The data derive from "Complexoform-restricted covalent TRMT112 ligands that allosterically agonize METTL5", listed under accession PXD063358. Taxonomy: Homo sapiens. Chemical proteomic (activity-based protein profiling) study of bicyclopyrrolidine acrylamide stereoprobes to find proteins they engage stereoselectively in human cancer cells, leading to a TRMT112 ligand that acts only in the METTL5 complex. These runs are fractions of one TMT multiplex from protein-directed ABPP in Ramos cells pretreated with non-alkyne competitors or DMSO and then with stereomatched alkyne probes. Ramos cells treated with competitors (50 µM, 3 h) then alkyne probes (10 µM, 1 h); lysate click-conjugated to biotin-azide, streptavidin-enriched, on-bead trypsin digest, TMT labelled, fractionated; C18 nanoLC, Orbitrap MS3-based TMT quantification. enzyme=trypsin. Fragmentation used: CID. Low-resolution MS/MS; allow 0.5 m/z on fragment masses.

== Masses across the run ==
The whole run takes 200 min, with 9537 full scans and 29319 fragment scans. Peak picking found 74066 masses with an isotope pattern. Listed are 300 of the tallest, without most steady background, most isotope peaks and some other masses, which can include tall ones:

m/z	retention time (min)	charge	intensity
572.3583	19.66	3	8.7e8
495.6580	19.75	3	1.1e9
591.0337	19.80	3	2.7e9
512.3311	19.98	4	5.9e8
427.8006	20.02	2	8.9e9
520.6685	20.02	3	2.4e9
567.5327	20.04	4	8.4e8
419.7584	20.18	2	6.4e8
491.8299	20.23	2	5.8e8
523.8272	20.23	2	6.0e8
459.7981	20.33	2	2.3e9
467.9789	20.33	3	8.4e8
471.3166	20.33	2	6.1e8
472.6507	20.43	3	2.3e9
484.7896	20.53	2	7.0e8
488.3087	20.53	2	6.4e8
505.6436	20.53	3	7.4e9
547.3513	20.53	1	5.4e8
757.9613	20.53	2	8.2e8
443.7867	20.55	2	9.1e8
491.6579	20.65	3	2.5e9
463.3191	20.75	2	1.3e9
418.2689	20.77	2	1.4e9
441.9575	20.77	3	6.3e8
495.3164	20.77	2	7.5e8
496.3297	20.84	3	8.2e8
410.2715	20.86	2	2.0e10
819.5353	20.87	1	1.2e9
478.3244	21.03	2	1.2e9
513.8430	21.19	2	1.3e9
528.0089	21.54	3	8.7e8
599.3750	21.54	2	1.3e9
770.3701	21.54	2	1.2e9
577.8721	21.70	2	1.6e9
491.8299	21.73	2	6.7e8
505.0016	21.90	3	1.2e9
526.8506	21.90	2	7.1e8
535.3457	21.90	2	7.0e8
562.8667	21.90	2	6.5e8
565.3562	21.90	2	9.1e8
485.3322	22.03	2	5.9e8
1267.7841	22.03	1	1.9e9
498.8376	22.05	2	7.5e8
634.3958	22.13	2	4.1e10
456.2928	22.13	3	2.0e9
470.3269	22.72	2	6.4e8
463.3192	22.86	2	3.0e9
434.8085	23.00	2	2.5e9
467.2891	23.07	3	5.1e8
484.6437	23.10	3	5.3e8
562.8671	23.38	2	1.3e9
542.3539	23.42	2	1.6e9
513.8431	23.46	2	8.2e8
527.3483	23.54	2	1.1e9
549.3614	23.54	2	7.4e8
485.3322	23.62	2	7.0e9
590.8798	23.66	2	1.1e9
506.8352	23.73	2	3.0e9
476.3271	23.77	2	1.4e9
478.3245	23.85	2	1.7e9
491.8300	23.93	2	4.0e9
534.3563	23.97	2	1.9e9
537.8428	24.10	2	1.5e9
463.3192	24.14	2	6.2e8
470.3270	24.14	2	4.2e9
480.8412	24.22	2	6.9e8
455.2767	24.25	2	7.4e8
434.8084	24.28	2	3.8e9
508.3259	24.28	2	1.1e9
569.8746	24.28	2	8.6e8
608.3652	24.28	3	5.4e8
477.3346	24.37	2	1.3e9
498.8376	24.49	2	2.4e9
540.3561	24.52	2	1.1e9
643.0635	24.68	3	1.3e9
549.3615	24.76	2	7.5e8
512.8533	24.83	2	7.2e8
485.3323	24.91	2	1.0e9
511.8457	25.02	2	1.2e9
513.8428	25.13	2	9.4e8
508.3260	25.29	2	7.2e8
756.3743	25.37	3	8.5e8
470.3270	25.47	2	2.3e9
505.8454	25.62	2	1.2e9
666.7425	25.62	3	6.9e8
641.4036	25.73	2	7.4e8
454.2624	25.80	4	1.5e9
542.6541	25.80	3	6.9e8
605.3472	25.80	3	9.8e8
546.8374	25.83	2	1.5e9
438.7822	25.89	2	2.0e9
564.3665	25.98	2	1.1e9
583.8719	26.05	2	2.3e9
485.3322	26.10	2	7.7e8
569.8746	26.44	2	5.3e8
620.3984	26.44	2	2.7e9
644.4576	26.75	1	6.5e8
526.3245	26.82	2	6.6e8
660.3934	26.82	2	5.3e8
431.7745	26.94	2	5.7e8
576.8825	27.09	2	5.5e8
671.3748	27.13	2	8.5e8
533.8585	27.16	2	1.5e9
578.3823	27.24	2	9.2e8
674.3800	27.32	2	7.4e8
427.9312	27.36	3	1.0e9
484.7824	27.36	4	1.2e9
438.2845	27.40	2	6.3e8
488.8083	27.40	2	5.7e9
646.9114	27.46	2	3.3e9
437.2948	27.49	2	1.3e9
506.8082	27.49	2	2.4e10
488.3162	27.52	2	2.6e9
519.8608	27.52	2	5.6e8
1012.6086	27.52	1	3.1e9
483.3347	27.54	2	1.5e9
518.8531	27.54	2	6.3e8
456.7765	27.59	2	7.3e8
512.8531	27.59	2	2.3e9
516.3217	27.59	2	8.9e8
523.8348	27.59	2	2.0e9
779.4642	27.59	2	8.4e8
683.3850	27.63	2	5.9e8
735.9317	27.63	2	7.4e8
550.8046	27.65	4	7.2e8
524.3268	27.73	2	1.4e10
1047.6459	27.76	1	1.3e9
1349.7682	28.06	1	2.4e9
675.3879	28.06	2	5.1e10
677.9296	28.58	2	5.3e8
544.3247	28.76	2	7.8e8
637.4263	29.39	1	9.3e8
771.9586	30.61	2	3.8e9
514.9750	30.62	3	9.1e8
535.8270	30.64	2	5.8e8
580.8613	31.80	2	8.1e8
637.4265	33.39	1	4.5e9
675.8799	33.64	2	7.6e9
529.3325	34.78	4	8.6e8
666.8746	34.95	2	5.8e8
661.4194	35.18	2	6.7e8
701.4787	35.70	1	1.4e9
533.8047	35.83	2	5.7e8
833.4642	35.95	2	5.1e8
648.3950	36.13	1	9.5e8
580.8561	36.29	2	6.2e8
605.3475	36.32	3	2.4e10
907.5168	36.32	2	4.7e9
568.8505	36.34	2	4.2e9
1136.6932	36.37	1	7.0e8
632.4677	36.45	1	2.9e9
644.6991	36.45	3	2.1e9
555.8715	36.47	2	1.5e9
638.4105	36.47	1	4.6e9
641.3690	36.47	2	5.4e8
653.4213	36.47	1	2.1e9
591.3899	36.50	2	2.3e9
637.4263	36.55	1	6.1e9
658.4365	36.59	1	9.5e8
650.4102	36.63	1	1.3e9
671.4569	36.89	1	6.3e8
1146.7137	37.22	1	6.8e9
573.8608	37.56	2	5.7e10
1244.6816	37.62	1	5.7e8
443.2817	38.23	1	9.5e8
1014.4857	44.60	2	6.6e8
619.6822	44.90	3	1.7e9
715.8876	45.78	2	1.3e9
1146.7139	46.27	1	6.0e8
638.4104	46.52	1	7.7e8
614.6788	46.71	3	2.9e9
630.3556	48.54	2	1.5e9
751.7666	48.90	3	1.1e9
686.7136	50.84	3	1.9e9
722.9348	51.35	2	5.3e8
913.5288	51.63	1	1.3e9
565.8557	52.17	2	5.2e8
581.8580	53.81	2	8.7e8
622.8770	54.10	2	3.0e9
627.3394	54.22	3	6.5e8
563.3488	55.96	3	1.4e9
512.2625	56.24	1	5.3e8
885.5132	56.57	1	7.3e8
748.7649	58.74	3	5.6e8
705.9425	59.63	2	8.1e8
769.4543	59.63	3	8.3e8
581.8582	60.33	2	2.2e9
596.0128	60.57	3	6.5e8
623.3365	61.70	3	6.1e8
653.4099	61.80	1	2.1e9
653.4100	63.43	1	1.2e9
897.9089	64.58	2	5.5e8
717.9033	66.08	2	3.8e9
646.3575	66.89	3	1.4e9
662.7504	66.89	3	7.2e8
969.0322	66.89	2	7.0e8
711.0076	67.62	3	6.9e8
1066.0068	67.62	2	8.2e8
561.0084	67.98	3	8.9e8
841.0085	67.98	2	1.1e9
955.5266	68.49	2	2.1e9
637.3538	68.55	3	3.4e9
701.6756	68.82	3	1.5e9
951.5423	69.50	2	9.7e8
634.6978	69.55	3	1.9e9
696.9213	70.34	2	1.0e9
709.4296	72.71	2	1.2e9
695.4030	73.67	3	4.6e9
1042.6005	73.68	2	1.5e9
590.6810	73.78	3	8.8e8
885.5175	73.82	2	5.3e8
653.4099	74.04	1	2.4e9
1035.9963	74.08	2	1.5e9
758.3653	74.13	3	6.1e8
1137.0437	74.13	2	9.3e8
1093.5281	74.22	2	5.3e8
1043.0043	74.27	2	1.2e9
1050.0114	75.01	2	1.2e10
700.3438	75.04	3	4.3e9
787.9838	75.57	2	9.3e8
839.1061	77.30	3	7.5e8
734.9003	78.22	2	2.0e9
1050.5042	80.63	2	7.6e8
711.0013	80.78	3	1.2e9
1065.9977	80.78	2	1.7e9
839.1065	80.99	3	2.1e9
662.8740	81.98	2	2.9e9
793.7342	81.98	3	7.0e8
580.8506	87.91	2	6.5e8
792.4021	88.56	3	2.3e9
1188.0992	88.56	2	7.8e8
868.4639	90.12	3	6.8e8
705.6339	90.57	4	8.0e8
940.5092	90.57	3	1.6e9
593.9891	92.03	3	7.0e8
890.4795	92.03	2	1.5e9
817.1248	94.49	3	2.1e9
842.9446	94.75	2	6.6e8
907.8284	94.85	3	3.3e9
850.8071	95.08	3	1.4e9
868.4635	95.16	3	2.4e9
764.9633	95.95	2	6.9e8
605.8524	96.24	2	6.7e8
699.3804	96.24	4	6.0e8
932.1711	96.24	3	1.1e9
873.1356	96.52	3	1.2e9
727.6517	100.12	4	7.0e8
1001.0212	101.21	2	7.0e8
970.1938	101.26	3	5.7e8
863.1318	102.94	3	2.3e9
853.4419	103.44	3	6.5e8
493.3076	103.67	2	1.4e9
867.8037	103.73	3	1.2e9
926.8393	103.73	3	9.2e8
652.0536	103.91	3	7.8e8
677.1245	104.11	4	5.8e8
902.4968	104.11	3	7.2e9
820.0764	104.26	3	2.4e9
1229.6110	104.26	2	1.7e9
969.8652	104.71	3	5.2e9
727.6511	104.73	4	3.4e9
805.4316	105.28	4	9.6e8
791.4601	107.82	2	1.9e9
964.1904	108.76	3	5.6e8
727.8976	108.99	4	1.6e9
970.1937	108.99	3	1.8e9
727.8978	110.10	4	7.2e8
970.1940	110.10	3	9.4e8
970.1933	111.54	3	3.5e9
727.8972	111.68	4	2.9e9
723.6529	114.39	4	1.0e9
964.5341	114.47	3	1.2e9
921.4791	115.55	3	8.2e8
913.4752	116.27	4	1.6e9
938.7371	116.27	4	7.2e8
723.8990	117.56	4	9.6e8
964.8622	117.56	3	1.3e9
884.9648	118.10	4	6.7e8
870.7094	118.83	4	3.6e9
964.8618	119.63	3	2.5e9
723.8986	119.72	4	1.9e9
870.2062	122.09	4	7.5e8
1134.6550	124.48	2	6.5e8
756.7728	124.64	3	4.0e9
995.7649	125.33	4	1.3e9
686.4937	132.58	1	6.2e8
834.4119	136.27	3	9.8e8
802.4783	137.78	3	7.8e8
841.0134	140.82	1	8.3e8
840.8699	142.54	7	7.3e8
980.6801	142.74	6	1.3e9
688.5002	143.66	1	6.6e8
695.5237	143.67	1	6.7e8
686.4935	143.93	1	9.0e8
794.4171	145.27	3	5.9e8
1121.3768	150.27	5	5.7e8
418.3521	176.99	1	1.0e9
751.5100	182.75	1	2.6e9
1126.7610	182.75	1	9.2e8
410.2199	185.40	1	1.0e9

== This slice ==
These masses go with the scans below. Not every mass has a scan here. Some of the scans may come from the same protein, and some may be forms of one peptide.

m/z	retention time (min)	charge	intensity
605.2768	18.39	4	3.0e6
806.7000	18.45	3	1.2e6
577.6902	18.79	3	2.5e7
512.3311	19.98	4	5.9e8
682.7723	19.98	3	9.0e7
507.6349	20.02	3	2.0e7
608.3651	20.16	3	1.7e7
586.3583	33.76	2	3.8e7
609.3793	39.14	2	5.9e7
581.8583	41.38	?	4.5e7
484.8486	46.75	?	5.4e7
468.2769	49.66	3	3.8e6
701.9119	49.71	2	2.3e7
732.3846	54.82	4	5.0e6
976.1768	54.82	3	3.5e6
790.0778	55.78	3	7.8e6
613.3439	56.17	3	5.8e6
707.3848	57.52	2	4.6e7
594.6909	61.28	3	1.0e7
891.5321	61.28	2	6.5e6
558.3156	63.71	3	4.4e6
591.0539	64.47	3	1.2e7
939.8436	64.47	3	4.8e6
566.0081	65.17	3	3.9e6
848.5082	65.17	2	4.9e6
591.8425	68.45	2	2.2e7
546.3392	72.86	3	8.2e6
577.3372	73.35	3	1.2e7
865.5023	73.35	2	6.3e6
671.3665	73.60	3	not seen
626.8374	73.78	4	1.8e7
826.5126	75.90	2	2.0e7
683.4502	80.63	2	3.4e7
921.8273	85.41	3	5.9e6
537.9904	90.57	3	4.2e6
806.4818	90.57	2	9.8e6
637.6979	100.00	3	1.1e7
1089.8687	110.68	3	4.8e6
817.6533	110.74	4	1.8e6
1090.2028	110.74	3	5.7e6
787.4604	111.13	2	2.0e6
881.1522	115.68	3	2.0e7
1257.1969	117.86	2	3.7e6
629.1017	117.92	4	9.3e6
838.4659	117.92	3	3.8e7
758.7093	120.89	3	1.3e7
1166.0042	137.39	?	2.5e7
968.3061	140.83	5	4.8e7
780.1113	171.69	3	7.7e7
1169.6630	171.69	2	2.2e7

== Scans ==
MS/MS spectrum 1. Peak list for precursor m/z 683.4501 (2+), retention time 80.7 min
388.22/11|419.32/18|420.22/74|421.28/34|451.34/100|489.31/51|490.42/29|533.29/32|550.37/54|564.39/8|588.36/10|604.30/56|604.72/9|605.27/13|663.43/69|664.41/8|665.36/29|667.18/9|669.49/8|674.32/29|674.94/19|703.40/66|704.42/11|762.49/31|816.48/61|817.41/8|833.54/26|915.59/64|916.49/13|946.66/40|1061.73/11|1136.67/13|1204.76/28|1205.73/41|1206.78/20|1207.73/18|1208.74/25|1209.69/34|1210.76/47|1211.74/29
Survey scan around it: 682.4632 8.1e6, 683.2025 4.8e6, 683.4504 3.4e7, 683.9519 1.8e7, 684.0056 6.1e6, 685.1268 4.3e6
Labelled peaks: 451.34 is y1 +K[TMTpro]; 550.37 is y2 +V; 663.43 is y3 +I; 762.49 is y4 +V; 833.54 is y5 +A; 533.29 is b2 +[TMTpro]-ID; 604.30 is b3 +A; 703.40 is b4 +V; 816.48 is b5 +I; 915.59 is b6 +V; 674.32 is prec-H2O 2+; 664.41 is y3 M+1; 704.42 is b4 M+1; 817.41 is b5 M+1; 916.49 is b6 M+1
Match: [TMTpro]-IDAVIVK[TMTpro] - 75%; [TMTpro]-DIAVIVK[TMTpro] - 20%

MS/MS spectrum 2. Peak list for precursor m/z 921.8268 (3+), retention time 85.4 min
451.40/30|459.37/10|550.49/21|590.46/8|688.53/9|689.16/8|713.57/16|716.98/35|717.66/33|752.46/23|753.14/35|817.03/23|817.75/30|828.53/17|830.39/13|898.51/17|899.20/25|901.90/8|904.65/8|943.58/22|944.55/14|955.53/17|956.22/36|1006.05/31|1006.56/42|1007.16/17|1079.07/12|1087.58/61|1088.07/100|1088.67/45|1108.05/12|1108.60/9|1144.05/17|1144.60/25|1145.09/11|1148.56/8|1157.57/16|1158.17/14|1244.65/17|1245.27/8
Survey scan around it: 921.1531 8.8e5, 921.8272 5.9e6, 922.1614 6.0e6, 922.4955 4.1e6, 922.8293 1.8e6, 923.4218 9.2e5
Labelled peaks: 451.40 is y1 +K[TMTpro]; 550.49 is y2 +V; 713.57 is y3 +Y; 828.53 is y4 +D; 943.58 is y5 +D; 688.53 is y6 2+ +K[TMTpro]; 716.98 is y7 2+ +G; 752.46 is y8 2+ +A; 817.03 is y9 2+ +E; 898.51 is y10 2+ +Y; 955.53 is y11 2+ +N; 1006.05 is y12 2+ +T; 1088.07 is y13 2+ +Y; 1144.60 is y14 2+ +I; 1244.65 is y16 2+ +SL; 590.46 is b5; 1108.05 is b16 2+; 1157.57 is b17 2+ +V; 459.37 is b4-H2O; 944.55 is y5 M+1
Match: YISLIYTNYEAGK[TMTpro]DDYVK[TMTpro] - 99%

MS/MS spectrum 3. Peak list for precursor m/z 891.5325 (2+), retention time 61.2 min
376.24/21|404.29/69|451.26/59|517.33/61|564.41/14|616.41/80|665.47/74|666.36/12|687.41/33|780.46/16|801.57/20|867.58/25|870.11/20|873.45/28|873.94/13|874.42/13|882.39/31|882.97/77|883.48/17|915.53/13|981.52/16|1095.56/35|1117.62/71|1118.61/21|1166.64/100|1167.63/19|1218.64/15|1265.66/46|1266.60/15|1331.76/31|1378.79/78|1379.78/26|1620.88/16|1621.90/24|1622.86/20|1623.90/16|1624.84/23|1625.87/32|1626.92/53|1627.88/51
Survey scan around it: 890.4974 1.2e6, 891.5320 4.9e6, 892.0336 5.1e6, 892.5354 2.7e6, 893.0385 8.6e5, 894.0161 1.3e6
Labelled peaks: 451.26 is y1 +K[TMTpro]; 564.41 is y2 +L; 665.47 is y3 +T; 780.46 is y4 +D; 867.58 is y5 +S; 981.52 is y6 +N; 1095.56 is y7 +N; 1166.64 is y8 +A; 1265.66 is y9 +V; 1378.79 is y10 +L; 404.29 is b1 +[TMTpro]-V; 517.33 is b2 +L; 616.41 is b3 +V; 687.41 is b4 +A; 801.57 is b5 +N; 915.53 is b6 +N; 1117.62 is b8 +SD; 1218.64 is b9 +T; 1331.76 is b10 +L; 376.24 is a1; 882.97 is prec-H2O 2+; 666.36 is y3 M+1; 1118.61 is b8 M+1; 1167.63 is y8 M+1; 1266.60 is y9 M+1; 1379.78 is y10 M+1
Match: [TMTpro]-VLVANNSDTLK[TMTpro] - 99%

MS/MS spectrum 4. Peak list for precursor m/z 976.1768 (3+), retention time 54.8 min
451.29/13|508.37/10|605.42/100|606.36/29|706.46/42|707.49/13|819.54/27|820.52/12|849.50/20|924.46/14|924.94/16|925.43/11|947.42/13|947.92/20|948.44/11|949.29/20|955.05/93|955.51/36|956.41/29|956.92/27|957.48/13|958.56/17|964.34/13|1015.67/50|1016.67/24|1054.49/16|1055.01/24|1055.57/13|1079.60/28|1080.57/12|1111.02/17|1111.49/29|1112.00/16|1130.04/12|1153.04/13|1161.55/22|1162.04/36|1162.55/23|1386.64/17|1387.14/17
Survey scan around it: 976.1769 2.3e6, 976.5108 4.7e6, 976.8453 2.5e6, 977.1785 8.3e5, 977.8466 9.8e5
Labelled peaks: 451.29 is y1 +K[TMTpro]; 508.37 is y2 +G; 605.42 is y3 +P; 706.46 is y4 +T; 819.54 is y5 +L; 1015.67 is y7 +PV; 924.94 is y16 2+; 849.50 is b4; 1079.60 is b6 +ET; 956.92 is b15 2+; 1054.49 is b17 2+ +PV; 1111.49 is b18 2+ +L; 1162.04 is b19 2+ +T; 947.42 is b15-H2O 2+; 1153.04 is b19-NH3 2+ or b19-H2O 2+; 606.36 is y3 M+1; 707.49 is y4 M+1; 820.52 is y5 M+1; 1016.67 is y7 M+1; 1080.57 is b6 M+1
Match: [TMTpro]-SRWDETPASQM[Oxidation]GGSTPVLTPGK[TMTpro] - 90%

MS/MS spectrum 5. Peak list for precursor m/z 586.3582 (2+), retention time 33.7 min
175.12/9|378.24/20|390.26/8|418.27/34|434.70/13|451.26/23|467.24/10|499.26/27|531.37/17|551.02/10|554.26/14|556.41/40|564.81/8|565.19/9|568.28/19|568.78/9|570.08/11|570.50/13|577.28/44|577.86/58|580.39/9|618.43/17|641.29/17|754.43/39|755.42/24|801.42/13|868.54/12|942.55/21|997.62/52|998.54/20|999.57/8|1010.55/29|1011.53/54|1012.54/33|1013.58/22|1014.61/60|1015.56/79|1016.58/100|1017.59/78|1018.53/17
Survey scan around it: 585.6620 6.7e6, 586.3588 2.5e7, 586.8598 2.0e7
Labelled peaks: 175.12 is y1 +R; 554.26 is y4 +HLE; 641.29 is y5 +S; 754.43 is y6 +L; 418.27 is b1 +[TMTpro]-L; 531.37 is b2 +L; 618.43 is b3 +S; 868.54 is b5 +HL; 997.62 is b6 +E; 499.26 is b6 2+; 390.26 is a1; 577.28 is prec-H2O 2+; 998.54 is b6 M+1
Match: [TMTpro]-LLSHLER - 80%; [TMTpro]-LLSHIER - 10%; [TMTpro]-LISHLER - 10%

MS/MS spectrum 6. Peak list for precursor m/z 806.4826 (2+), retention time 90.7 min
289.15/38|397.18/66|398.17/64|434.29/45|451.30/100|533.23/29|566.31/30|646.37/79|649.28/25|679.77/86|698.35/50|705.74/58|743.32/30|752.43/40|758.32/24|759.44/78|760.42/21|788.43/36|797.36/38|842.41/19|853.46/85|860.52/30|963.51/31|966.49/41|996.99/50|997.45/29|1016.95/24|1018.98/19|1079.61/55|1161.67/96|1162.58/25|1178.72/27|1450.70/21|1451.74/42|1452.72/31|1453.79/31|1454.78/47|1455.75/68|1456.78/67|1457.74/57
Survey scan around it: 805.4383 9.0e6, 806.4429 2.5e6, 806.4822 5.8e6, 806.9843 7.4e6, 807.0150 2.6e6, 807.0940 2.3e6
Labelled peaks: 451.30 is y1 +K[TMTpro]; 566.31 is y2 +D; 752.43 is y3 +W; 853.46 is y4 +T; 966.49 is y5 +I; 1079.61 is y6 +L; 1178.72 is y7 +V; 434.29 is b1 +[TMTpro]-E; 533.23 is b2 +V; 646.37 is b3 +L; 759.44 is b4 +I; 860.52 is b5 +T; 1161.67 is b7 +WD; 842.41 is b5-H2O; 797.36 is prec-H2O 2+; 760.42 is b4 M+1; 1162.58 is b7 M+1
Match: [TMTpro]-EVLITWDK[TMTpro] - 99%

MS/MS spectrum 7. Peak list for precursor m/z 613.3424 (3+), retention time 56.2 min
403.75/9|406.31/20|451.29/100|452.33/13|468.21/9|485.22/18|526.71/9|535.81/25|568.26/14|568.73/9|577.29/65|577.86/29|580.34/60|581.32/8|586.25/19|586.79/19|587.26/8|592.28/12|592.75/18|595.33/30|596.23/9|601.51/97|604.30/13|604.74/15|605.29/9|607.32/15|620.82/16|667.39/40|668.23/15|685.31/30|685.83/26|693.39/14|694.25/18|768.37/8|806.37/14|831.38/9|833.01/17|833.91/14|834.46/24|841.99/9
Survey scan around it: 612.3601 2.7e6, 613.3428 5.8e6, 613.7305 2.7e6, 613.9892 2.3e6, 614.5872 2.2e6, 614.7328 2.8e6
Labelled peaks: 451.29 is y1 +K[TMTpro]; 580.34 is y2 +E; 667.39 is y3 +S; 768.37 is y4 +T; 468.21 is b1 +[TMTpro]-Y; 693.39 is b3 +PQ; 806.37 is b4 +I; 485.22 is b5 2+ +Y; 535.81 is b6 2+ +T; 586.25 is b7 2+ +T; 577.29 is b7-H2O 2+; 452.33 is y1 M+1; 581.32 is y2 M+1; 668.23 is y3 M+1
Match: [TMTpro]-YPQIYTTSEK[TMTpro] - 99%

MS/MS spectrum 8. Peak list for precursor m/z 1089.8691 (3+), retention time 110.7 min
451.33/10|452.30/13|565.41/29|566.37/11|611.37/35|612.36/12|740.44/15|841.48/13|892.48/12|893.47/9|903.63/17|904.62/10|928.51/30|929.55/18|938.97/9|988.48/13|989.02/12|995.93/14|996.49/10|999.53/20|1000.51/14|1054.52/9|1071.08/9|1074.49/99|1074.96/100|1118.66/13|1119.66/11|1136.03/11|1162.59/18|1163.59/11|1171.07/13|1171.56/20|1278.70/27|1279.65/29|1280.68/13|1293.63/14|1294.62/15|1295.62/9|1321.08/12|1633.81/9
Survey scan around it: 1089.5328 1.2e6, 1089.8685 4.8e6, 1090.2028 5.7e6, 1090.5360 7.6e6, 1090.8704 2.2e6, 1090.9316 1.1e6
Labelled peaks: 451.33 is y1 +K[TMTpro]; 611.37 is y2 +C[Carbamidomethyl]; 740.44 is y3 +E; 841.48 is y4 +T; 928.51 is y5 +S; 999.53 is y6 +A; 1162.59 is y7 +Y; 1293.63 is y8 +M; 995.93 is y16 2+; 452.30 is b1 +[TMTpro]-F; 565.41 is b2 +L; 903.63 is b5 +PLQ; 1118.66 is b7 +SQ; 1278.70 is b8 +C[Carbamidomethyl]; 988.48 is b16 2+; 1171.07 is b19 2+ +MYA; 1294.62 is y21-H2O 2+; 566.37 is b2 M+1; 612.36 is y2 M+1; 904.62 is b5 M+1; 929.55 is y5 M+1; 1000.51 is y6 M+1; 1119.66 is b7 M+1; 1163.59 is y7 M+1
Match: [TMTpro]-FLPLQSQC[Carbamidomethyl]PEGAGDAVMYASTEC[Carbamidomethyl]K[TMTpro] - 99%

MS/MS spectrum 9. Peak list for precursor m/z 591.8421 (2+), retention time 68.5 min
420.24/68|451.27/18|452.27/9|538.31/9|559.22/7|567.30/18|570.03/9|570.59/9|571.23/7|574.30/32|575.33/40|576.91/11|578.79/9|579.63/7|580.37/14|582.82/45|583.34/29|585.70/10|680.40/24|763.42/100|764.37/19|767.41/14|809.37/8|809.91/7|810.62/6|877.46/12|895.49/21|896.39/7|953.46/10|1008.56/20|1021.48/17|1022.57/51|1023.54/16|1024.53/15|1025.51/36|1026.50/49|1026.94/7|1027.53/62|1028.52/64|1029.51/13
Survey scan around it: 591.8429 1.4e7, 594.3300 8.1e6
Labelled peaks: 763.42 is y6; 420.24 is b1 +[TMTpro]-D; 567.30 is b2 +F; 680.40 is b3 +L; 767.41 is b4 +S; 895.49 is b5 +Q; 1008.56 is b6 +L; 877.46 is b5-H2O; 582.82 is prec-H2O 2+; 764.37 is y6 M+1; 896.39 is b5 M+1
Match: [TMTpro]-DFLSQLR - 98%

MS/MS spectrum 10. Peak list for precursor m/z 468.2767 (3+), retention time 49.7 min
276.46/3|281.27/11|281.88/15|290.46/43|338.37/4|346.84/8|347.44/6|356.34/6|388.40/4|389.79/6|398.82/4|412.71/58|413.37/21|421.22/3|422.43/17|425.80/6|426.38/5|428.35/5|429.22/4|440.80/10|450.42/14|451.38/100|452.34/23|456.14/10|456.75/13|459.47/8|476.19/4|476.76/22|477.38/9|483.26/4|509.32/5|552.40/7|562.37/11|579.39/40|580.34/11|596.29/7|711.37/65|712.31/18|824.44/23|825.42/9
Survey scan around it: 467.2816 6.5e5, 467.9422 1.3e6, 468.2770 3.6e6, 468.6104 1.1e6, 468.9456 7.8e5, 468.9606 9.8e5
Labelled peaks: 451.38 is y1 +K[TMTpro]; 579.39 is y2 +Q; 290.46 is y2 2+; 346.84 is y3 2+ +L; 476.19 is y6 2+ +GSD; 509.32 is b2 +[TMTpro]-FG; 596.29 is b3 +S; 711.37 is b4 +D; 356.34 is b4 2+; 824.44 is b5 +L; 412.71 is b5 2+; 562.37 is y2-NH3; 580.34 is y2 M+1; 712.31 is b4 M+1; 825.42 is b5 M+1
Match: [TMTpro]-FGSDLQK[TMTpro] - 99%

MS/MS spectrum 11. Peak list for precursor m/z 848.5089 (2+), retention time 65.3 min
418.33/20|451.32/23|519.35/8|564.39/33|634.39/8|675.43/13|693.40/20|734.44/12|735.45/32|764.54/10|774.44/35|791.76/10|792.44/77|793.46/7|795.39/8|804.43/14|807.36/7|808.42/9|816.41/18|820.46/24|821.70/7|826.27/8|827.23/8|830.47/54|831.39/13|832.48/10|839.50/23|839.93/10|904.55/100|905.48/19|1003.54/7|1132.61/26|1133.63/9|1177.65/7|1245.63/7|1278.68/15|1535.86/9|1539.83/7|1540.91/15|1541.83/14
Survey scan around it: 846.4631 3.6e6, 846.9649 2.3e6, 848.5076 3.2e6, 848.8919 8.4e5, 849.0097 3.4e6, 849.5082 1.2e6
Labelled peaks: 451.32 is y1 +K[TMTpro]; 564.39 is y2 +I; 807.36 is y5 +GAD; 904.55 is y6 +P; 1003.54 is y7 +V; 1177.65 is y9 +SS; 1278.68 is y10 +T; 418.33 is b1 +[TMTpro]-L; 519.35 is b2 +T; 693.40 is b4 +SS; 792.44 is b5 +V; 1132.61 is b9; 1245.63 is b10 +I; 675.43 is b4-H2O; 774.44 is b5-H2O; 839.50 is prec-H2O 2+; 793.46 is b5 M+1; 905.48 is y6 M+1; 1133.63 is b9 M+1
Match: [TMTpro]-LTSSVPGADIK[TMTpro] - 99%

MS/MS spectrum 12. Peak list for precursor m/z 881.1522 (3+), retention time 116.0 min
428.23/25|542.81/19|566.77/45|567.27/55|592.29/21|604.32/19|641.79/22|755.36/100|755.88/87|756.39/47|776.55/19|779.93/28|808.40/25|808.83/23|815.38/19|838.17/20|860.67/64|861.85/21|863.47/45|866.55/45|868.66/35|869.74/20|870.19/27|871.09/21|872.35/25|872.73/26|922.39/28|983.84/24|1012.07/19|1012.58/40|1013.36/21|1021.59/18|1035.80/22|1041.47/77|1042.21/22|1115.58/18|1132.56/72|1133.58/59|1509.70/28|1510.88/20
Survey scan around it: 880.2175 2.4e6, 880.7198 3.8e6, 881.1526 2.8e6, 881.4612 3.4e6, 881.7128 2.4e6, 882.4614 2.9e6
Labelled peaks: 808.40 is y5; 922.39 is y6 +N; 1132.56 is y8 +PI; 567.27 is y8 2+; 592.29 is b8 2+; 641.79 is b9 2+ +V; 1509.70 is b11 +NL; 755.36 is b11 2+; 860.67 is b13 2+ +PI; 1115.58 is y8-NH3; 776.55 is b5-H2O; 1510.88 is b11 M+1
Match: [TMTpro]-AFLASPEYVNLPINGN[Deamidated]GK[TMTpro]Q - 80%; [TMTpro]-AFLASPEYVNLPIN[Deamidated]GNGK[TMTpro]Q - 5%

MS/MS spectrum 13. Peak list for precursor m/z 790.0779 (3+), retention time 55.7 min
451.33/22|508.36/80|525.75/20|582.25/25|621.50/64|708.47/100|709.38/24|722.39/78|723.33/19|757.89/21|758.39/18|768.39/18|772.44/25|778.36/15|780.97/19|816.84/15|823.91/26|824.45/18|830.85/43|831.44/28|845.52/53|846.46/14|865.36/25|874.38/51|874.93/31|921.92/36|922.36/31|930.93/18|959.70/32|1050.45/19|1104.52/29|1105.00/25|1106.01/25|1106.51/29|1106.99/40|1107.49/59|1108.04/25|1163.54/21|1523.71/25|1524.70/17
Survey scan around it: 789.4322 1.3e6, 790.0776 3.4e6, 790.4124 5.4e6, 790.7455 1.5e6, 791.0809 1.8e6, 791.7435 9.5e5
Labelled peaks: no assignments
Match: unidentified

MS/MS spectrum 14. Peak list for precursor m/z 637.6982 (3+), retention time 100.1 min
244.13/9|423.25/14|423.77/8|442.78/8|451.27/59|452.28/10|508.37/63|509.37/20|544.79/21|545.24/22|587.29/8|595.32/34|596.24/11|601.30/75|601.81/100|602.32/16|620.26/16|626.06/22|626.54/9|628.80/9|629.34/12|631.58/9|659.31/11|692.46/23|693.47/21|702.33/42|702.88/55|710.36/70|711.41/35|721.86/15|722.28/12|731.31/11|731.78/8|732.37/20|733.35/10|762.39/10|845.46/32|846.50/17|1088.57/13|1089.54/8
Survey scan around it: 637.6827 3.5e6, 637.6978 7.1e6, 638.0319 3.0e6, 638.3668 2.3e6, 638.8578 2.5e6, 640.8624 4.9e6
Labelled peaks: 451.27 is y1 +K[TMTpro]; 508.37 is y2 +G; 595.32 is y3 +S; 710.36 is y4 +D; 732.37 is b3 +[TMTpro]-QWL; 845.46 is b4 +I; 423.25 is b4 2+; 1088.57 is b6 +DQ; 545.24 is b6 2+; 601.81 is b7 2+ +I; 659.31 is b8 2+ +D; 702.33 is b9 2+ +S; 721.86 is b10-H2O 2+; 452.28 is y1 M+1; 509.37 is y2 M+1; 596.24 is y3 M+1; 711.41 is y4 M+1; 733.35 is b3 M+1; 846.50 is b4 M+1; 1089.54 is b6 M+1
Match: [TMTpro]-QWLIDQIDSGK[TMTpro] - 99%

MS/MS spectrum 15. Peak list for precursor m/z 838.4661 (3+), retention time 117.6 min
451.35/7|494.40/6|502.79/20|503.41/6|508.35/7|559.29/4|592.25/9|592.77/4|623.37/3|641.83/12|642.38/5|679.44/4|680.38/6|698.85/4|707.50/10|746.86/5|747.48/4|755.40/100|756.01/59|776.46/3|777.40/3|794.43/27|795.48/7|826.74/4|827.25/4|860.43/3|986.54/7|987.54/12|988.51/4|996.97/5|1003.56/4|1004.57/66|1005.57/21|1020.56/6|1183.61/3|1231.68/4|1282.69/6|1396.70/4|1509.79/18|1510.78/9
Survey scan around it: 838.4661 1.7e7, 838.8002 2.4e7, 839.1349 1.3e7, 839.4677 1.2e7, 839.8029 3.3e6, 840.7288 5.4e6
Labelled peaks: 451.35 is y1 +K[TMTpro]; 508.35 is y2 +G; 623.37 is y3 +N[Deamidated]; 680.38 is y4 +G; 1004.57 is y7 +PIN; 502.79 is y7 2+; 559.29 is y8 2+ +L; 1231.68 is y9 +N; 747.48 is y11 2+ +YV; 707.50 is b4; 1020.56 is b7 +SPE; 1183.61 is b8 +Y; 592.25 is b8 2+; 1282.69 is b9 +V; 641.83 is b9 2+; 1396.70 is b10 +N; 698.85 is b10 2+; 1509.79 is b11 +L; 755.40 is b11 2+; 986.54 is y7-H2O; 679.44 is a4; 794.43 is y5 or b5; 1005.57 is y7 M+1; 1510.78 is b11 M+1
Match: [TMTpro]-AFLASPEYVNLPINGN[Deamidated]GK[TMTpro] - 90%; [TMTpro]-AFLASPEYVNLPIN[Deamidated]GNGK[TMTpro] - 10%

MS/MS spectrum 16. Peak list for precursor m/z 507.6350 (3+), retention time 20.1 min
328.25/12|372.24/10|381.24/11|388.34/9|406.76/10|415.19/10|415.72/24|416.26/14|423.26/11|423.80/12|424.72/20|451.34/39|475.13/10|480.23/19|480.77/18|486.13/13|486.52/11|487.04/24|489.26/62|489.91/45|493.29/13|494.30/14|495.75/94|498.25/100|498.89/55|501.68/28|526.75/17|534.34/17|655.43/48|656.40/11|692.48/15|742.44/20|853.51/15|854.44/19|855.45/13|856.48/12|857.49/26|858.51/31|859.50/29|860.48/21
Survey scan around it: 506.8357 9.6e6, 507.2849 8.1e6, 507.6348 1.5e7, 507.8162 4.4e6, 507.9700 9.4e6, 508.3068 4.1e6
Labelled peaks: no assignments
Match: no peptide assigned

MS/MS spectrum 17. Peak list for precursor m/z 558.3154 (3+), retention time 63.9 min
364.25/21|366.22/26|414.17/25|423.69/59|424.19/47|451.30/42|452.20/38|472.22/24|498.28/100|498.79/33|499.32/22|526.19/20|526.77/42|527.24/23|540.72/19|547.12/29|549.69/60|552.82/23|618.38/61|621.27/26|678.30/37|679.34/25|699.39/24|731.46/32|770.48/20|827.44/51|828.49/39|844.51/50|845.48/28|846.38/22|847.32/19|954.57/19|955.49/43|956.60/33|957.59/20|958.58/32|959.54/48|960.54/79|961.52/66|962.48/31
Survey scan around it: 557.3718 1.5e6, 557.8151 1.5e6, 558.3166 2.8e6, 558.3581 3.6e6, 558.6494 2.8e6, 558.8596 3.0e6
Labelled peaks: 621.27 is y5; 678.30 is y6 +G; 423.69 is y8 2+ +PA; 699.39 is b4; 770.48 is b5 +A; 827.44 is b6 +G; 498.28 is b8 2+ +PA; 526.77 is b9 2+ +G; 366.22 is y7-H2O 2+
Match: [TMTpro]-LLPAAGPAGGEPYR - 90%

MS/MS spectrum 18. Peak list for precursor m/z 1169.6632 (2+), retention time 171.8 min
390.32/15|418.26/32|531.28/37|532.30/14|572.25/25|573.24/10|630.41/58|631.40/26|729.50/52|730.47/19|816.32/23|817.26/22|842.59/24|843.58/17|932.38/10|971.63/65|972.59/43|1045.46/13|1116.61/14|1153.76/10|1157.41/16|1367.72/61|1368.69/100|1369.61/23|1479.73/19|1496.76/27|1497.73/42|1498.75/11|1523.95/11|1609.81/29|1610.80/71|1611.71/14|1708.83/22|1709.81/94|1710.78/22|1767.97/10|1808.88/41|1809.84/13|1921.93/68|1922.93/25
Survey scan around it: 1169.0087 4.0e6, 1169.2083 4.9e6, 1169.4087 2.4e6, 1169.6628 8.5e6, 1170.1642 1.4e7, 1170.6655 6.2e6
Labelled peaks: 572.25 is y4; 816.32 is y6 +ED; 1157.41 is y9 +LID; 1367.72 is y11 +PL; 1496.76 is y12 +E; 1609.81 is y13 +I; 1708.83 is y14 +V; 418.26 is b1 +[TMTpro]-I; 531.28 is b2 +L; 630.41 is b3 +V; 729.50 is b4 +V; 842.59 is b5 +I; 971.63 is b6 +E; 1479.73 is y12-NH3; 390.32 is a1; 1153.76 is a8; 532.30 is b2 M+1; 573.24 is y4 M+1; 631.40 is b3 M+1; 730.47 is b4 M+1; 972.59 is b6 M+1
Match: [TMTpro]-ILVVIEPLLIDEDYYAR - 99%

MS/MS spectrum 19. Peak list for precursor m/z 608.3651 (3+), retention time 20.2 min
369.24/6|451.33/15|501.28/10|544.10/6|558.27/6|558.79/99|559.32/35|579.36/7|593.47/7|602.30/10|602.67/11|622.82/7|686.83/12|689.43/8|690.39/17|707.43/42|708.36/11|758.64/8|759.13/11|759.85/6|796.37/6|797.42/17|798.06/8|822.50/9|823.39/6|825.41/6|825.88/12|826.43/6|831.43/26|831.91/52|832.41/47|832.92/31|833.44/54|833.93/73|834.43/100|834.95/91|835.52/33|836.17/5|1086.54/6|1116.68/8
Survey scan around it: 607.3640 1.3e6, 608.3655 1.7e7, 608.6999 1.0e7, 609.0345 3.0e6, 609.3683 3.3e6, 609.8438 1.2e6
Labelled peaks: 451.33 is y1 +K[TMTpro]; 579.36 is y2 +Q; 707.43 is y3 +Q; 822.50 is y4 +D; 1086.54 is y6 +TY; 544.10 is y6 2+; 369.24 is b1 2+ +[TMTpro]-K[TMTpro]; 501.28 is b3 2+ +TY; 1116.68 is b4 +D; 558.79 is b4 2+; 622.82 is b5 2+ +Q; 686.83 is b6 2+ +Q; 689.43 is y3-H2O; 690.39 is y3-NH3; 602.67 is prec-H2O 3+; 708.36 is y3 M+1
Match: [TMTpro]-K[TMTpro]TYDQQK[TMTpro] - 99%

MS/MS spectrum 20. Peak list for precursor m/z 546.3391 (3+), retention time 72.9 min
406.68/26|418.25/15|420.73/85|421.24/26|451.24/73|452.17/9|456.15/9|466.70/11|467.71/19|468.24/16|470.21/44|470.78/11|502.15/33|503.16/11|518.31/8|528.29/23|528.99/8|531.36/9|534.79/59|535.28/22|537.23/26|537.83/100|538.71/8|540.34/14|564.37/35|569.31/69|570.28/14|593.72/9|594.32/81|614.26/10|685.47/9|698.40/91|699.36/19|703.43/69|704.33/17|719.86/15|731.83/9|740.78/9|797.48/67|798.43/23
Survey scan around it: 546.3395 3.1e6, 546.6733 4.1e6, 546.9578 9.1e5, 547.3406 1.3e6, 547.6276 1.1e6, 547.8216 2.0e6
Labelled peaks: 569.31 is y5; 698.40 is y6 +E; 797.48 is y7 +V; 467.71 is y8 2+ +H; 418.25 is b1 +[TMTpro]-L; 531.36 is b2 +I; 703.43 is b4 +TA; 420.73 is b5 2+ +H; 470.21 is b6 2+ +V; 534.79 is b7 2+ +E; 731.83 is b11 2+; 685.47 is b4-H2O; 540.34 is prec-H2O 3+; 570.28 is y5 M+1; 699.36 is y6 M+1; 704.33 is b4 M+1; 798.43 is y7 M+1
Match: [TMTpro]-LITAHVEPLLAR - 99%

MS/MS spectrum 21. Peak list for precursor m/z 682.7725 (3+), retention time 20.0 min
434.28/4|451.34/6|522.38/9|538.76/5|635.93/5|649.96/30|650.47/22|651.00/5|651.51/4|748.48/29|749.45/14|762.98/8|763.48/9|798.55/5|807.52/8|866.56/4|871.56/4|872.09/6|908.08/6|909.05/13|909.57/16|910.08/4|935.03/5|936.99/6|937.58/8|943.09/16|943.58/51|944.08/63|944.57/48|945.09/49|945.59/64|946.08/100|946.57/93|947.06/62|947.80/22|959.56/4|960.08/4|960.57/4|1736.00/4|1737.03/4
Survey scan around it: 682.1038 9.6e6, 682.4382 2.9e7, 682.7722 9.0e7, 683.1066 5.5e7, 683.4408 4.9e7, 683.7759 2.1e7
Labelled peaks: 451.34 is y1 +K[TMTpro]; 522.38 is y2 +A; 748.48 is y4 +PE; 807.52 is y6 2+ +K[TMTpro]K[TMTpro]; 538.76 is y6 3+; 866.56 is b2 +[TMTpro]-EK[TMTpro]; 649.96 is b3 2+ +K[TMTpro]; 763.48 is b5 2+ +PE; 749.45 is y4 M+1
Match: [TMTpro]-EK[TMTpro]K[TMTpro]PEAK[TMTpro] - 90%

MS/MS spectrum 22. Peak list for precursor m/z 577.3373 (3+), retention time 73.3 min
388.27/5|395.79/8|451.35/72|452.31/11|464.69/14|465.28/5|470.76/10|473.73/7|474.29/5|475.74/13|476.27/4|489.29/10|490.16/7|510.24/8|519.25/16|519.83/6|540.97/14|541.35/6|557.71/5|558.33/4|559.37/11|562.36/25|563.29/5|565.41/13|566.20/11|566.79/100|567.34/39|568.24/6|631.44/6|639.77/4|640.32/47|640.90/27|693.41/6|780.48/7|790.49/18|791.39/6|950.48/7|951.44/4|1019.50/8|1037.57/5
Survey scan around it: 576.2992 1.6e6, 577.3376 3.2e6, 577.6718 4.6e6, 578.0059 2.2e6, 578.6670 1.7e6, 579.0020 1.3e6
Labelled peaks: 451.35 is y1 +K[TMTpro]; 693.41 is y3 +LE; 780.48 is y4 +S; 470.76 is y5 2+ +C[Carbamidomethyl]; 489.29 is b2 +[TMTpro]-AI; 790.49 is b5 +STI; 395.79 is b5 2+; 950.48 is b6 +C[Carbamidomethyl]; 475.74 is b6 2+; 1037.57 is b7 +S; 519.25 is b7 2+; 640.32 is b9 2+ +LE; 562.36 is y2-H2O; 558.33 is b3-H2O; 559.37 is b3-NH3; 1019.50 is b7-H2O; 510.24 is b7-H2O 2+; 566.79 is b8-H2O 2+; 631.44 is b9-H2O 2+; 452.31 is y1 M+1; 791.39 is b5 M+1; 951.44 is b6 M+1
Match: [TMTpro]-AISTIC[Carbamidomethyl]SLEK[TMTpro] - 99%

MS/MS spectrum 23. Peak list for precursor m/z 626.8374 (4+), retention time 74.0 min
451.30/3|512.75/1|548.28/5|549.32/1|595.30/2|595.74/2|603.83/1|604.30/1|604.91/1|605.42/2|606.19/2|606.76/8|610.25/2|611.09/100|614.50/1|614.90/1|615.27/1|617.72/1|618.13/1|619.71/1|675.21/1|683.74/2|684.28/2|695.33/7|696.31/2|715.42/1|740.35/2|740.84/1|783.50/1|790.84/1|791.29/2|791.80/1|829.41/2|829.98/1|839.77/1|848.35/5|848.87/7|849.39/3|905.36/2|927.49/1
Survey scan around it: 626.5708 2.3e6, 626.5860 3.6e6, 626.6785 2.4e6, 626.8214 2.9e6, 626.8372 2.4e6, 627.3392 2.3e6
Labelled peaks: no assignments
Match: unidentified

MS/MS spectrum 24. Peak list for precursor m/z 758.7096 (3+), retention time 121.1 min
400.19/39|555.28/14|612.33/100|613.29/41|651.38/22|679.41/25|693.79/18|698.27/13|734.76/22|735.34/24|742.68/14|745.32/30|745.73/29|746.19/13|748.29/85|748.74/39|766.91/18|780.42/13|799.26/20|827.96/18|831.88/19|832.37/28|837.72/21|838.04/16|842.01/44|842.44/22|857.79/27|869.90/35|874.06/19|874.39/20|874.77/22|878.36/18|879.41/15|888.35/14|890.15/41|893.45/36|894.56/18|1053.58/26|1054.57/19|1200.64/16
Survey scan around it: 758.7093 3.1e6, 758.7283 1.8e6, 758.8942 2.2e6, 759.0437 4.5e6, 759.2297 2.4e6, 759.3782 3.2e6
Labelled peaks: 400.19 is y3 +PQR; 612.33 is y5 +PD; 888.35 is y7 +EF; 748.29 is y12 2+; 679.41 is b3 +[TMTpro]-FQV; 780.42 is b4 +T; 893.45 is b5 +L; 1053.58 is b6 +C[Carbamidomethyl]; 1200.64 is b7 +F; 693.79 is b9 2+ +GE; 832.37 is b11 2+ +EF; 651.38 is a3; 613.29 is y5 M+1; 894.56 is b5 M+1; 1054.57 is b6 M+1
Match: [TMTpro]-FQVTLC[Carbamidomethyl]FGEEFPDPQR - 99%

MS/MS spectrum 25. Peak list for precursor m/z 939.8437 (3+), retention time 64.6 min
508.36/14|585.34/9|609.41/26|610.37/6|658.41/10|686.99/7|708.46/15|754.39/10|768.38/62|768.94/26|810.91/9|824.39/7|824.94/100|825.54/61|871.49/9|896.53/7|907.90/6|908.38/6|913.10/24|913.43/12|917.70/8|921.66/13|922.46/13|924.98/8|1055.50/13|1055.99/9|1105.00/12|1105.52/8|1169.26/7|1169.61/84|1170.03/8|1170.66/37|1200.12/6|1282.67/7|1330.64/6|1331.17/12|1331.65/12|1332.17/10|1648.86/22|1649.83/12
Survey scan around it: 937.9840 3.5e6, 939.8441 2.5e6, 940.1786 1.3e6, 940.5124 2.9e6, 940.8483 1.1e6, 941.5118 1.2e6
Labelled peaks: 508.36 is y2 +GK[TMTpro]; 609.41 is y3 +T; 708.46 is y4 +V; 871.49 is y5 +Y; 1169.61 is y8 +PSN; 585.34 is y8 2+; 1282.67 is y9 +I; 1200.12 is y16 2+; 658.41 is b6 2+; 686.99 is b7 2+ +G; 768.38 is b8 2+ +Y; 1648.86 is b9 +I; 824.94 is b9 2+; 1055.99 is b13 2+; 1105.00 is b14 2+ +V; 907.90 is b11-H2O 2+; 610.37 is y3 M+1; 1649.83 is b9 M+1
Match: [TMTpro]-DK[TMTpro]YGNEGYIPSNYVTGK[TMTpro] - 99%

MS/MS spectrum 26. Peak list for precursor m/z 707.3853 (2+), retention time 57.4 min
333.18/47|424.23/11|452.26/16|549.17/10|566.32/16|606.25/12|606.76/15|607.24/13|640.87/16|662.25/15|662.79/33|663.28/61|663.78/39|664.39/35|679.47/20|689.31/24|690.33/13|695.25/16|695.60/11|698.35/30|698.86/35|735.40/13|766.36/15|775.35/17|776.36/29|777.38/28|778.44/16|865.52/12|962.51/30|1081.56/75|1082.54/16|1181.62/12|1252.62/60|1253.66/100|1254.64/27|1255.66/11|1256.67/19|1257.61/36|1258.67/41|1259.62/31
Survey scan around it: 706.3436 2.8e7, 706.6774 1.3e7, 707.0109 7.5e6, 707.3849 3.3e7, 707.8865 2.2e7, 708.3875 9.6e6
Labelled peaks: 333.18 is y3 +ASR; 549.17 is y5 +TD; 735.40 is y7 +SV; 962.51 is y9 +NL; 452.26 is b1 +[TMTpro]-F; 566.32 is b2 +N; 679.47 is b3 +L; 766.36 is b4 +S; 865.52 is b5 +V; 1081.56 is b7 +TD; 662.25 is b3-NH3; 424.23 is a1; 698.86 is prec-H2O 2+; 1082.54 is b7 M+1
Match: [TMTpro]-FNLSVTDASR - 99%

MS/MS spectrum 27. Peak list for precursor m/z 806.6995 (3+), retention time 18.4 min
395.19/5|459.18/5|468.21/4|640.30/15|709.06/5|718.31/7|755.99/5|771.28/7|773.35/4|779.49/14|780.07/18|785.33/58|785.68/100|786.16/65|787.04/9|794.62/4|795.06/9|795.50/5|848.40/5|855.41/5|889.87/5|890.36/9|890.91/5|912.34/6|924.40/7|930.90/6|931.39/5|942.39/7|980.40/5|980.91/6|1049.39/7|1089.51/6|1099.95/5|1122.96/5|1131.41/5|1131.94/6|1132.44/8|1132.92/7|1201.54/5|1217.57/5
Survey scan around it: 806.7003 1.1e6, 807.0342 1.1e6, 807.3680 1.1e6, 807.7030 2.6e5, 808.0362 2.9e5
Labelled peaks: 459.18 is y3 +HM[Oxidation]R; 718.31 is y5 +C[Carbamidomethyl]V; 855.41 is y6 +H; 912.34 is y7 +G; 1201.54 is y10 +STT; 890.36 is y16 2+; 468.21 is b1 +[TMTpro]-Y; 640.30 is b3 +GD; 942.39 is b7; 1089.51 is b8 +F; 1217.57 is b9 +Q; 930.90 is b15 2+; 980.40 is b16 2+ +V; 924.40 is b7-H2O; 773.35 is b13-H2O 2+
Match: [TMTpro]-YGDGGSTFQSTTGHC[Carbamidomethyl]VHM[Oxidation]R - 99%

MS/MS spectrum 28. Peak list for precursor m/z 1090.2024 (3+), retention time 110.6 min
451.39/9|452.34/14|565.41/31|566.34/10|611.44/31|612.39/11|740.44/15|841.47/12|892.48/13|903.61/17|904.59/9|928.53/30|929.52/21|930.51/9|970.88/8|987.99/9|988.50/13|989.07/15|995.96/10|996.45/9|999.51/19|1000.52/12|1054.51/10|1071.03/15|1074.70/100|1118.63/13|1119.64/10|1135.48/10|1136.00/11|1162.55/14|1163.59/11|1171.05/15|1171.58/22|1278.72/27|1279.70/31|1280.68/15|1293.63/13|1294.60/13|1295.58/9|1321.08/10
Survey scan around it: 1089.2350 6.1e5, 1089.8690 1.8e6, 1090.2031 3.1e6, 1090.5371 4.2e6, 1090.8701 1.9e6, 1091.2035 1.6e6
Labelled peaks: 451.39 is y1 +K[TMTpro]; 611.44 is y2 +C[Carbamidomethyl]; 740.44 is y3 +E; 841.47 is y4 +T; 928.53 is y5 +S; 999.51 is y6 +A; 1162.55 is y7 +Y; 1293.63 is y8 +M; 995.96 is y16 2+; 452.34 is b1 +[TMTpro]-F; 565.41 is b2 +L; 903.61 is b5 +PLQ; 1118.63 is b7 +SQ; 1278.72 is b8 +C[Carbamidomethyl]; 987.99 is b16 2+; 1294.60 is y21-H2O 2+; 566.34 is b2 M+1; 612.39 is y2 M+1; 904.59 is b5 M+1; 929.52 is y5 M+1; 1000.52 is y6 M+1; 1119.64 is b7 M+1; 1163.59 is y7 M+1
Match: [TMTpro]-FLPLQSQC[Carbamidomethyl]PEGAGDAVMYASTEC[Carbamidomethyl]K[TMTpro] at M+1 - 95%

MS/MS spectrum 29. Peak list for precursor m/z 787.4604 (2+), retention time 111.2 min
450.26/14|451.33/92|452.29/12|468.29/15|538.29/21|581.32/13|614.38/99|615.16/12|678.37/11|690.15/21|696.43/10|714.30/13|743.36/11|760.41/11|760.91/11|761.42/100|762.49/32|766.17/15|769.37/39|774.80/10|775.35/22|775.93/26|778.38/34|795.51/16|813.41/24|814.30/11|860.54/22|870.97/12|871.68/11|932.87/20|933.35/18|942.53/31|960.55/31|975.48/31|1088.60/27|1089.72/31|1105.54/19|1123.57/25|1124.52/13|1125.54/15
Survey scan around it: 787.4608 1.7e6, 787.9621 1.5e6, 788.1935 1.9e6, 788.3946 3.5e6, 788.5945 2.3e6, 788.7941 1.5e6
Labelled peaks: 451.33 is y1 +K[TMTpro]; 614.38 is y2 +Y; 761.42 is y3 +F; 860.54 is y4 +V; 975.48 is y5 +D; 1088.60 is y6 +I; 714.30 is b7; 813.41 is b8 +V; 960.55 is b9 +F; 1123.57 is b10 +Y; 743.36 is y3-H2O; 468.29 is b5-H2O; 581.32 is b6-H2O; 696.43 is b7-H2O; 795.51 is b8-H2O; 942.53 is b9-H2O; 1105.54 is b10-H2O; 778.38 is prec-H2O 2+; 452.29 is y1 M+1; 762.49 is y3 M+1; 814.30 is b8 M+1; 1124.52 is b10 M+1
Match: SVVTVIDVFYK[TMTpro] - 99%

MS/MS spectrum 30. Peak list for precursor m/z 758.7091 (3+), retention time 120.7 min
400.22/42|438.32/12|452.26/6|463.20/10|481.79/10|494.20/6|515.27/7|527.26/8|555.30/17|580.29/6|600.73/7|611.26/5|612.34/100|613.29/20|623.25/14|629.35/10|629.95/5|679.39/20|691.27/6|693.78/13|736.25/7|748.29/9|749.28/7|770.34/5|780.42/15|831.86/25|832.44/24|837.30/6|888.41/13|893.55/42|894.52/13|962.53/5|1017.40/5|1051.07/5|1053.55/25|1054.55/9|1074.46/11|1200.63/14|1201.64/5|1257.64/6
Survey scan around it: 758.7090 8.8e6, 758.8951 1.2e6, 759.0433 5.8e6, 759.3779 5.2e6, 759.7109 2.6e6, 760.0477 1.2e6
The same precursor as scan 24 and at about the same time. Shared peaks include that scan's b5, b6, b7, b9 2+, y3, y5, y7 and y12 2+.
Labelled peaks: 400.22 is y3 +PQR; 515.27 is y4 +D; 612.34 is y5 +P; 888.41 is y7 +EF; 1017.40 is y8 +E; 1074.46 is y9 +G; 611.26 is y10 2+ +F; 691.27 is y11 2+ +C[Carbamidomethyl]; 748.29 is y12 2+ +L; 452.26 is b1 +[TMTpro]-F; 580.29 is b2 +Q; 679.39 is b3 +V; 780.42 is b4 +T; 893.55 is b5 +L; 1053.55 is b6 +C[Carbamidomethyl]; 527.26 is b6 2+; 1200.63 is b7 +F; 1257.64 is b8 +G; 629.35 is b8 2+; 693.78 is b9 2+ +E; 831.86 is b11 2+ +EF; 613.29 is y5 M+1; 894.52 is b5 M+1; 1054.55 is b6 M+1; 1201.64 is b7 M+1
Match: [TMTpro]-FQVTLC[Carbamidomethyl]FGEEFPDPQR - 99%

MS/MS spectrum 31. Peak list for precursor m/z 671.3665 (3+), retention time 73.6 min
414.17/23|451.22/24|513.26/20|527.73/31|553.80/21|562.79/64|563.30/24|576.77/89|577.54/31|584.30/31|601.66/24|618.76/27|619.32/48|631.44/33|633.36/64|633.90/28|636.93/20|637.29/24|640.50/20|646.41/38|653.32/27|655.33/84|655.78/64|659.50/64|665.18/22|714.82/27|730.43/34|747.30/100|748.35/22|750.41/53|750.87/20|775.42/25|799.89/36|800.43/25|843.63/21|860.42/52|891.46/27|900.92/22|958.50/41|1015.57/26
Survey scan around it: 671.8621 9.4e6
Labelled peaks: 414.17 is y5; 513.26 is y6 +V; 584.30 is y7 +A; 747.30 is y8 +Y; 860.42 is y9 +I; 527.73 is y11 2+ +GH; 631.44 is b4; 730.43 is b5 +V; 843.63 is b6 +I; 958.50 is b7 +D; 1015.57 is b8 +G; 576.77 is b9 2+ +H; 633.36 is b10 2+ +I; 714.82 is b11 2+ +Y; 750.41 is b12 2+ +A; 799.89 is b13 2+ +V; 900.92 is b16 2+ +GGS; 646.41 is b17 3+ +H; 891.46 is b16-H2O 2+; 748.35 is y8 M+1
Match: [TMTpro]-IGVGVIDGHIYAVGGSHG - 99%

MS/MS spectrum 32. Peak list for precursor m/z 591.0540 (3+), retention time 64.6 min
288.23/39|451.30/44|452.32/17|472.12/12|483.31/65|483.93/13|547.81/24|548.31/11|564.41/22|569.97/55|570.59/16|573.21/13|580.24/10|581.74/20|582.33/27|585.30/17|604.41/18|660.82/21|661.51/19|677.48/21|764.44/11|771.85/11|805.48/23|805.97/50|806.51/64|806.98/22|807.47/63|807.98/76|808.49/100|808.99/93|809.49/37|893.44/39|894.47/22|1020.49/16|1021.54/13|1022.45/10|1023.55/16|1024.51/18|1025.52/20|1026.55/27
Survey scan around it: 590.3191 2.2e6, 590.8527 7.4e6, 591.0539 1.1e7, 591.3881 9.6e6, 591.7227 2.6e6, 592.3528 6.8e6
Labelled peaks: 451.30 is y1 +K[TMTpro]; 564.41 is y2 +L; 677.48 is y3 +L; 806.51 is y4 +E; 483.31 is b3 2+ +[TMTpro]-LK[TMTpro]D; 547.81 is b4 2+ +E; 604.41 is b5 2+ +L; 660.82 is b6 2+ +L; 585.30 is prec-H2O 3+; 452.32 is y1 M+1
Match: [TMTpro]-LK[TMTpro]DELLK[TMTpro] - 98%

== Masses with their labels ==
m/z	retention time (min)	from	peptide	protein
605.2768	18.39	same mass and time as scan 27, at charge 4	[TMTpro]-YGDGGSTFQSTTGHC[Carbamidomethyl]VHM[Oxidation]R	HNRNPH1
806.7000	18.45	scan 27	[TMTpro]-YGDGGSTFQSTTGHC[Carbamidomethyl]VHM[Oxidation]R	HNRNPH1
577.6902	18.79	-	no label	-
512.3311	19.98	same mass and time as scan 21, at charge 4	[TMTpro]-EK[TMTpro]K[TMTpro]PEAK[TMTpro]	RPL6
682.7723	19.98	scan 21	[TMTpro]-EK[TMTpro]K[TMTpro]PEAK[TMTpro]	RPL6
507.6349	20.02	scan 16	no label	-
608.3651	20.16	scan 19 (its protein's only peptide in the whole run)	[TMTpro]-K[TMTpro]TYDQQK[TMTpro]	SECISBP2 (rests on one peptide)
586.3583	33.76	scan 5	[TMTpro]-LLSHLER (I or L uncertain)	IRF4 (or a close relative)
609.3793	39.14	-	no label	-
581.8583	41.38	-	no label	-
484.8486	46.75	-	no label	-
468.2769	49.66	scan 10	[TMTpro]-FGSDLQK[TMTpro]	VRK1
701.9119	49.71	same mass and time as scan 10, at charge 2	[TMTpro]-FGSDLQK[TMTpro]	VRK1
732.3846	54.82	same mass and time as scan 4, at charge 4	[TMTpro]-SRWDETPASQM[Oxidation]GGSTPVLTPGK[TMTpro]	SF3B1
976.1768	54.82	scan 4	[TMTpro]-SRWDETPASQM[Oxidation]GGSTPVLTPGK[TMTpro]	SF3B1
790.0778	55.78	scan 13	no label	-
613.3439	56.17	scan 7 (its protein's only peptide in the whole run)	[TMTpro]-YPQIYTTSEK[TMTpro]	ATAD2 (rests on one peptide)
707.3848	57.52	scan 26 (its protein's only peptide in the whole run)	[TMTpro]-FNLSVTDASR	NARF (rests on one peptide)
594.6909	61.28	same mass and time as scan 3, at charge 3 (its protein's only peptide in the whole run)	[TMTpro]-VLVANNSDTLK[TMTpro]	FBXL3 (rests on one peptide)
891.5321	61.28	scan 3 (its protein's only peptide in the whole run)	[TMTpro]-VLVANNSDTLK[TMTpro]	FBXL3 (rests on one peptide)
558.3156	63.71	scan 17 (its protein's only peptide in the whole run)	[TMTpro]-LLPAAGPAGGEPYR	NBN (rests on one peptide)
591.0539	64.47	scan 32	[TMTpro]-LK[TMTpro]DELLK[TMTpro]	GLMN
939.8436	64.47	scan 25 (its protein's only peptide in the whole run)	[TMTpro]-DK[TMTpro]YGNEGYIPSNYVTGK[TMTpro]	TEC (rests on one peptide)
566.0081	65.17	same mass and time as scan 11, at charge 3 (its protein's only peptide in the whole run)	[TMTpro]-LTSSVPGADIK[TMTpro]	IQSEC1 (rests on one peptide)
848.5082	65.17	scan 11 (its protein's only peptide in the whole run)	[TMTpro]-LTSSVPGADIK[TMTpro]	IQSEC1 (rests on one peptide)
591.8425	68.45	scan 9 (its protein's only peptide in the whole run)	[TMTpro]-DFLSQLR	RIPK3 (rests on one peptide)
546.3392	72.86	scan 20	[TMTpro]-LITAHVEPLLAR	IRF4
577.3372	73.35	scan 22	[TMTpro]-AISTIC[Carbamidomethyl]SLEK[TMTpro]	ANAPC7
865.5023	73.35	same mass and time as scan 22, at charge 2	[TMTpro]-AISTIC[Carbamidomethyl]SLEK[TMTpro]	ANAPC7
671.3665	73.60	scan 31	[TMTpro]-IGVGVIDGHIYAVGGSHG	KEAP1
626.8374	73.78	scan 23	no label	-
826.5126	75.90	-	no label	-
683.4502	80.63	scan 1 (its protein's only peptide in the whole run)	[TMTpro]-IDAVIVK[TMTpro] (uncertain)	PKD2, if the peptide is right (rests on one peptide)
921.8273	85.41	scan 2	YISLIYTNYEAGK[TMTpro]DDYVK[TMTpro]	GSTP1
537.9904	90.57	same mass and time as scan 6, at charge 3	[TMTpro]-EVLITWDK[TMTpro]	TBC1D4
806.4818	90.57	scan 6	[TMTpro]-EVLITWDK[TMTpro]	TBC1D4
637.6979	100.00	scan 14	[TMTpro]-QWLIDQIDSGK[TMTpro]	IRF4
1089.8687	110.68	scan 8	[TMTpro]-FLPLQSQC[Carbamidomethyl]PEGAGDAVMYASTEC[Carbamidomethyl]K[TMTpro]	KEAP1
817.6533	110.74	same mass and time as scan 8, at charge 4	[TMTpro]-FLPLQSQC[Carbamidomethyl]PEGAGDAVMYASTEC[Carbamidomethyl]K[TMTpro]	KEAP1
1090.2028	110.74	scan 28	[TMTpro]-FLPLQSQC[Carbamidomethyl]PEGAGDAVMYASTEC[Carbamidomethyl]K[TMTpro] at M+1	KEAP1
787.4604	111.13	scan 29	SVVTVIDVFYK[TMTpro]	FLG2, a contaminant
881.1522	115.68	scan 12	[TMTpro]-AFLASPEYVNLPINGN[Deamidated]GK[TMTpro]Q (site uncertain)	GSTP1
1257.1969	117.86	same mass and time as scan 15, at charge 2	[TMTpro]-AFLASPEYVNLPINGN[Deamidated]GK[TMTpro] (site uncertain)	GSTP1
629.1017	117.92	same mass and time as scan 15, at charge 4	[TMTpro]-AFLASPEYVNLPINGN[Deamidated]GK[TMTpro] (site uncertain)	GSTP1
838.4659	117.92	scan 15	[TMTpro]-AFLASPEYVNLPINGN[Deamidated]GK[TMTpro] (site uncertain)	GSTP1
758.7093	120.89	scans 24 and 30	[TMTpro]-FQVTLC[Carbamidomethyl]FGEEFPDPQR	IRF4
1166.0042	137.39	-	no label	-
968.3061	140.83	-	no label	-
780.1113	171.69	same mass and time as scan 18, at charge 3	[TMTpro]-ILVVIEPLLIDEDYYAR	SF3B1
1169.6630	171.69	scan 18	[TMTpro]-ILVVIEPLLIDEDYYAR	SF3B1

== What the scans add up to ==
- Scans 2, 12 and 15: 3 peptides of Glutathione S-transferase P (GSTP1, P09211). These scans cover residues 104-121 and 192-210 of its 210 residues.
- Scans 4 and 18: 2 peptides of Splicing factor 3B subunit 1 (SF3B1, O75533). These scans cover residues 336-357 and 574-590 of its 1304 residues.
- Scans 5, 14, 20, 24 and 30: 4 peptides of Interferon regulatory factor 4 (IRF4, Q15306). These scans cover residues 26-36, 307-313, 381-396 and 400-411 of its 451 residues. 1 of the peptides could also come from a close relative.
- Scans 8, 28 and 31: 2 peptides of Kelch-like ECH-associated protein 1 (KEAP1, Q14145). These scans cover residues 16-39 and 416-433 of its 624 residues.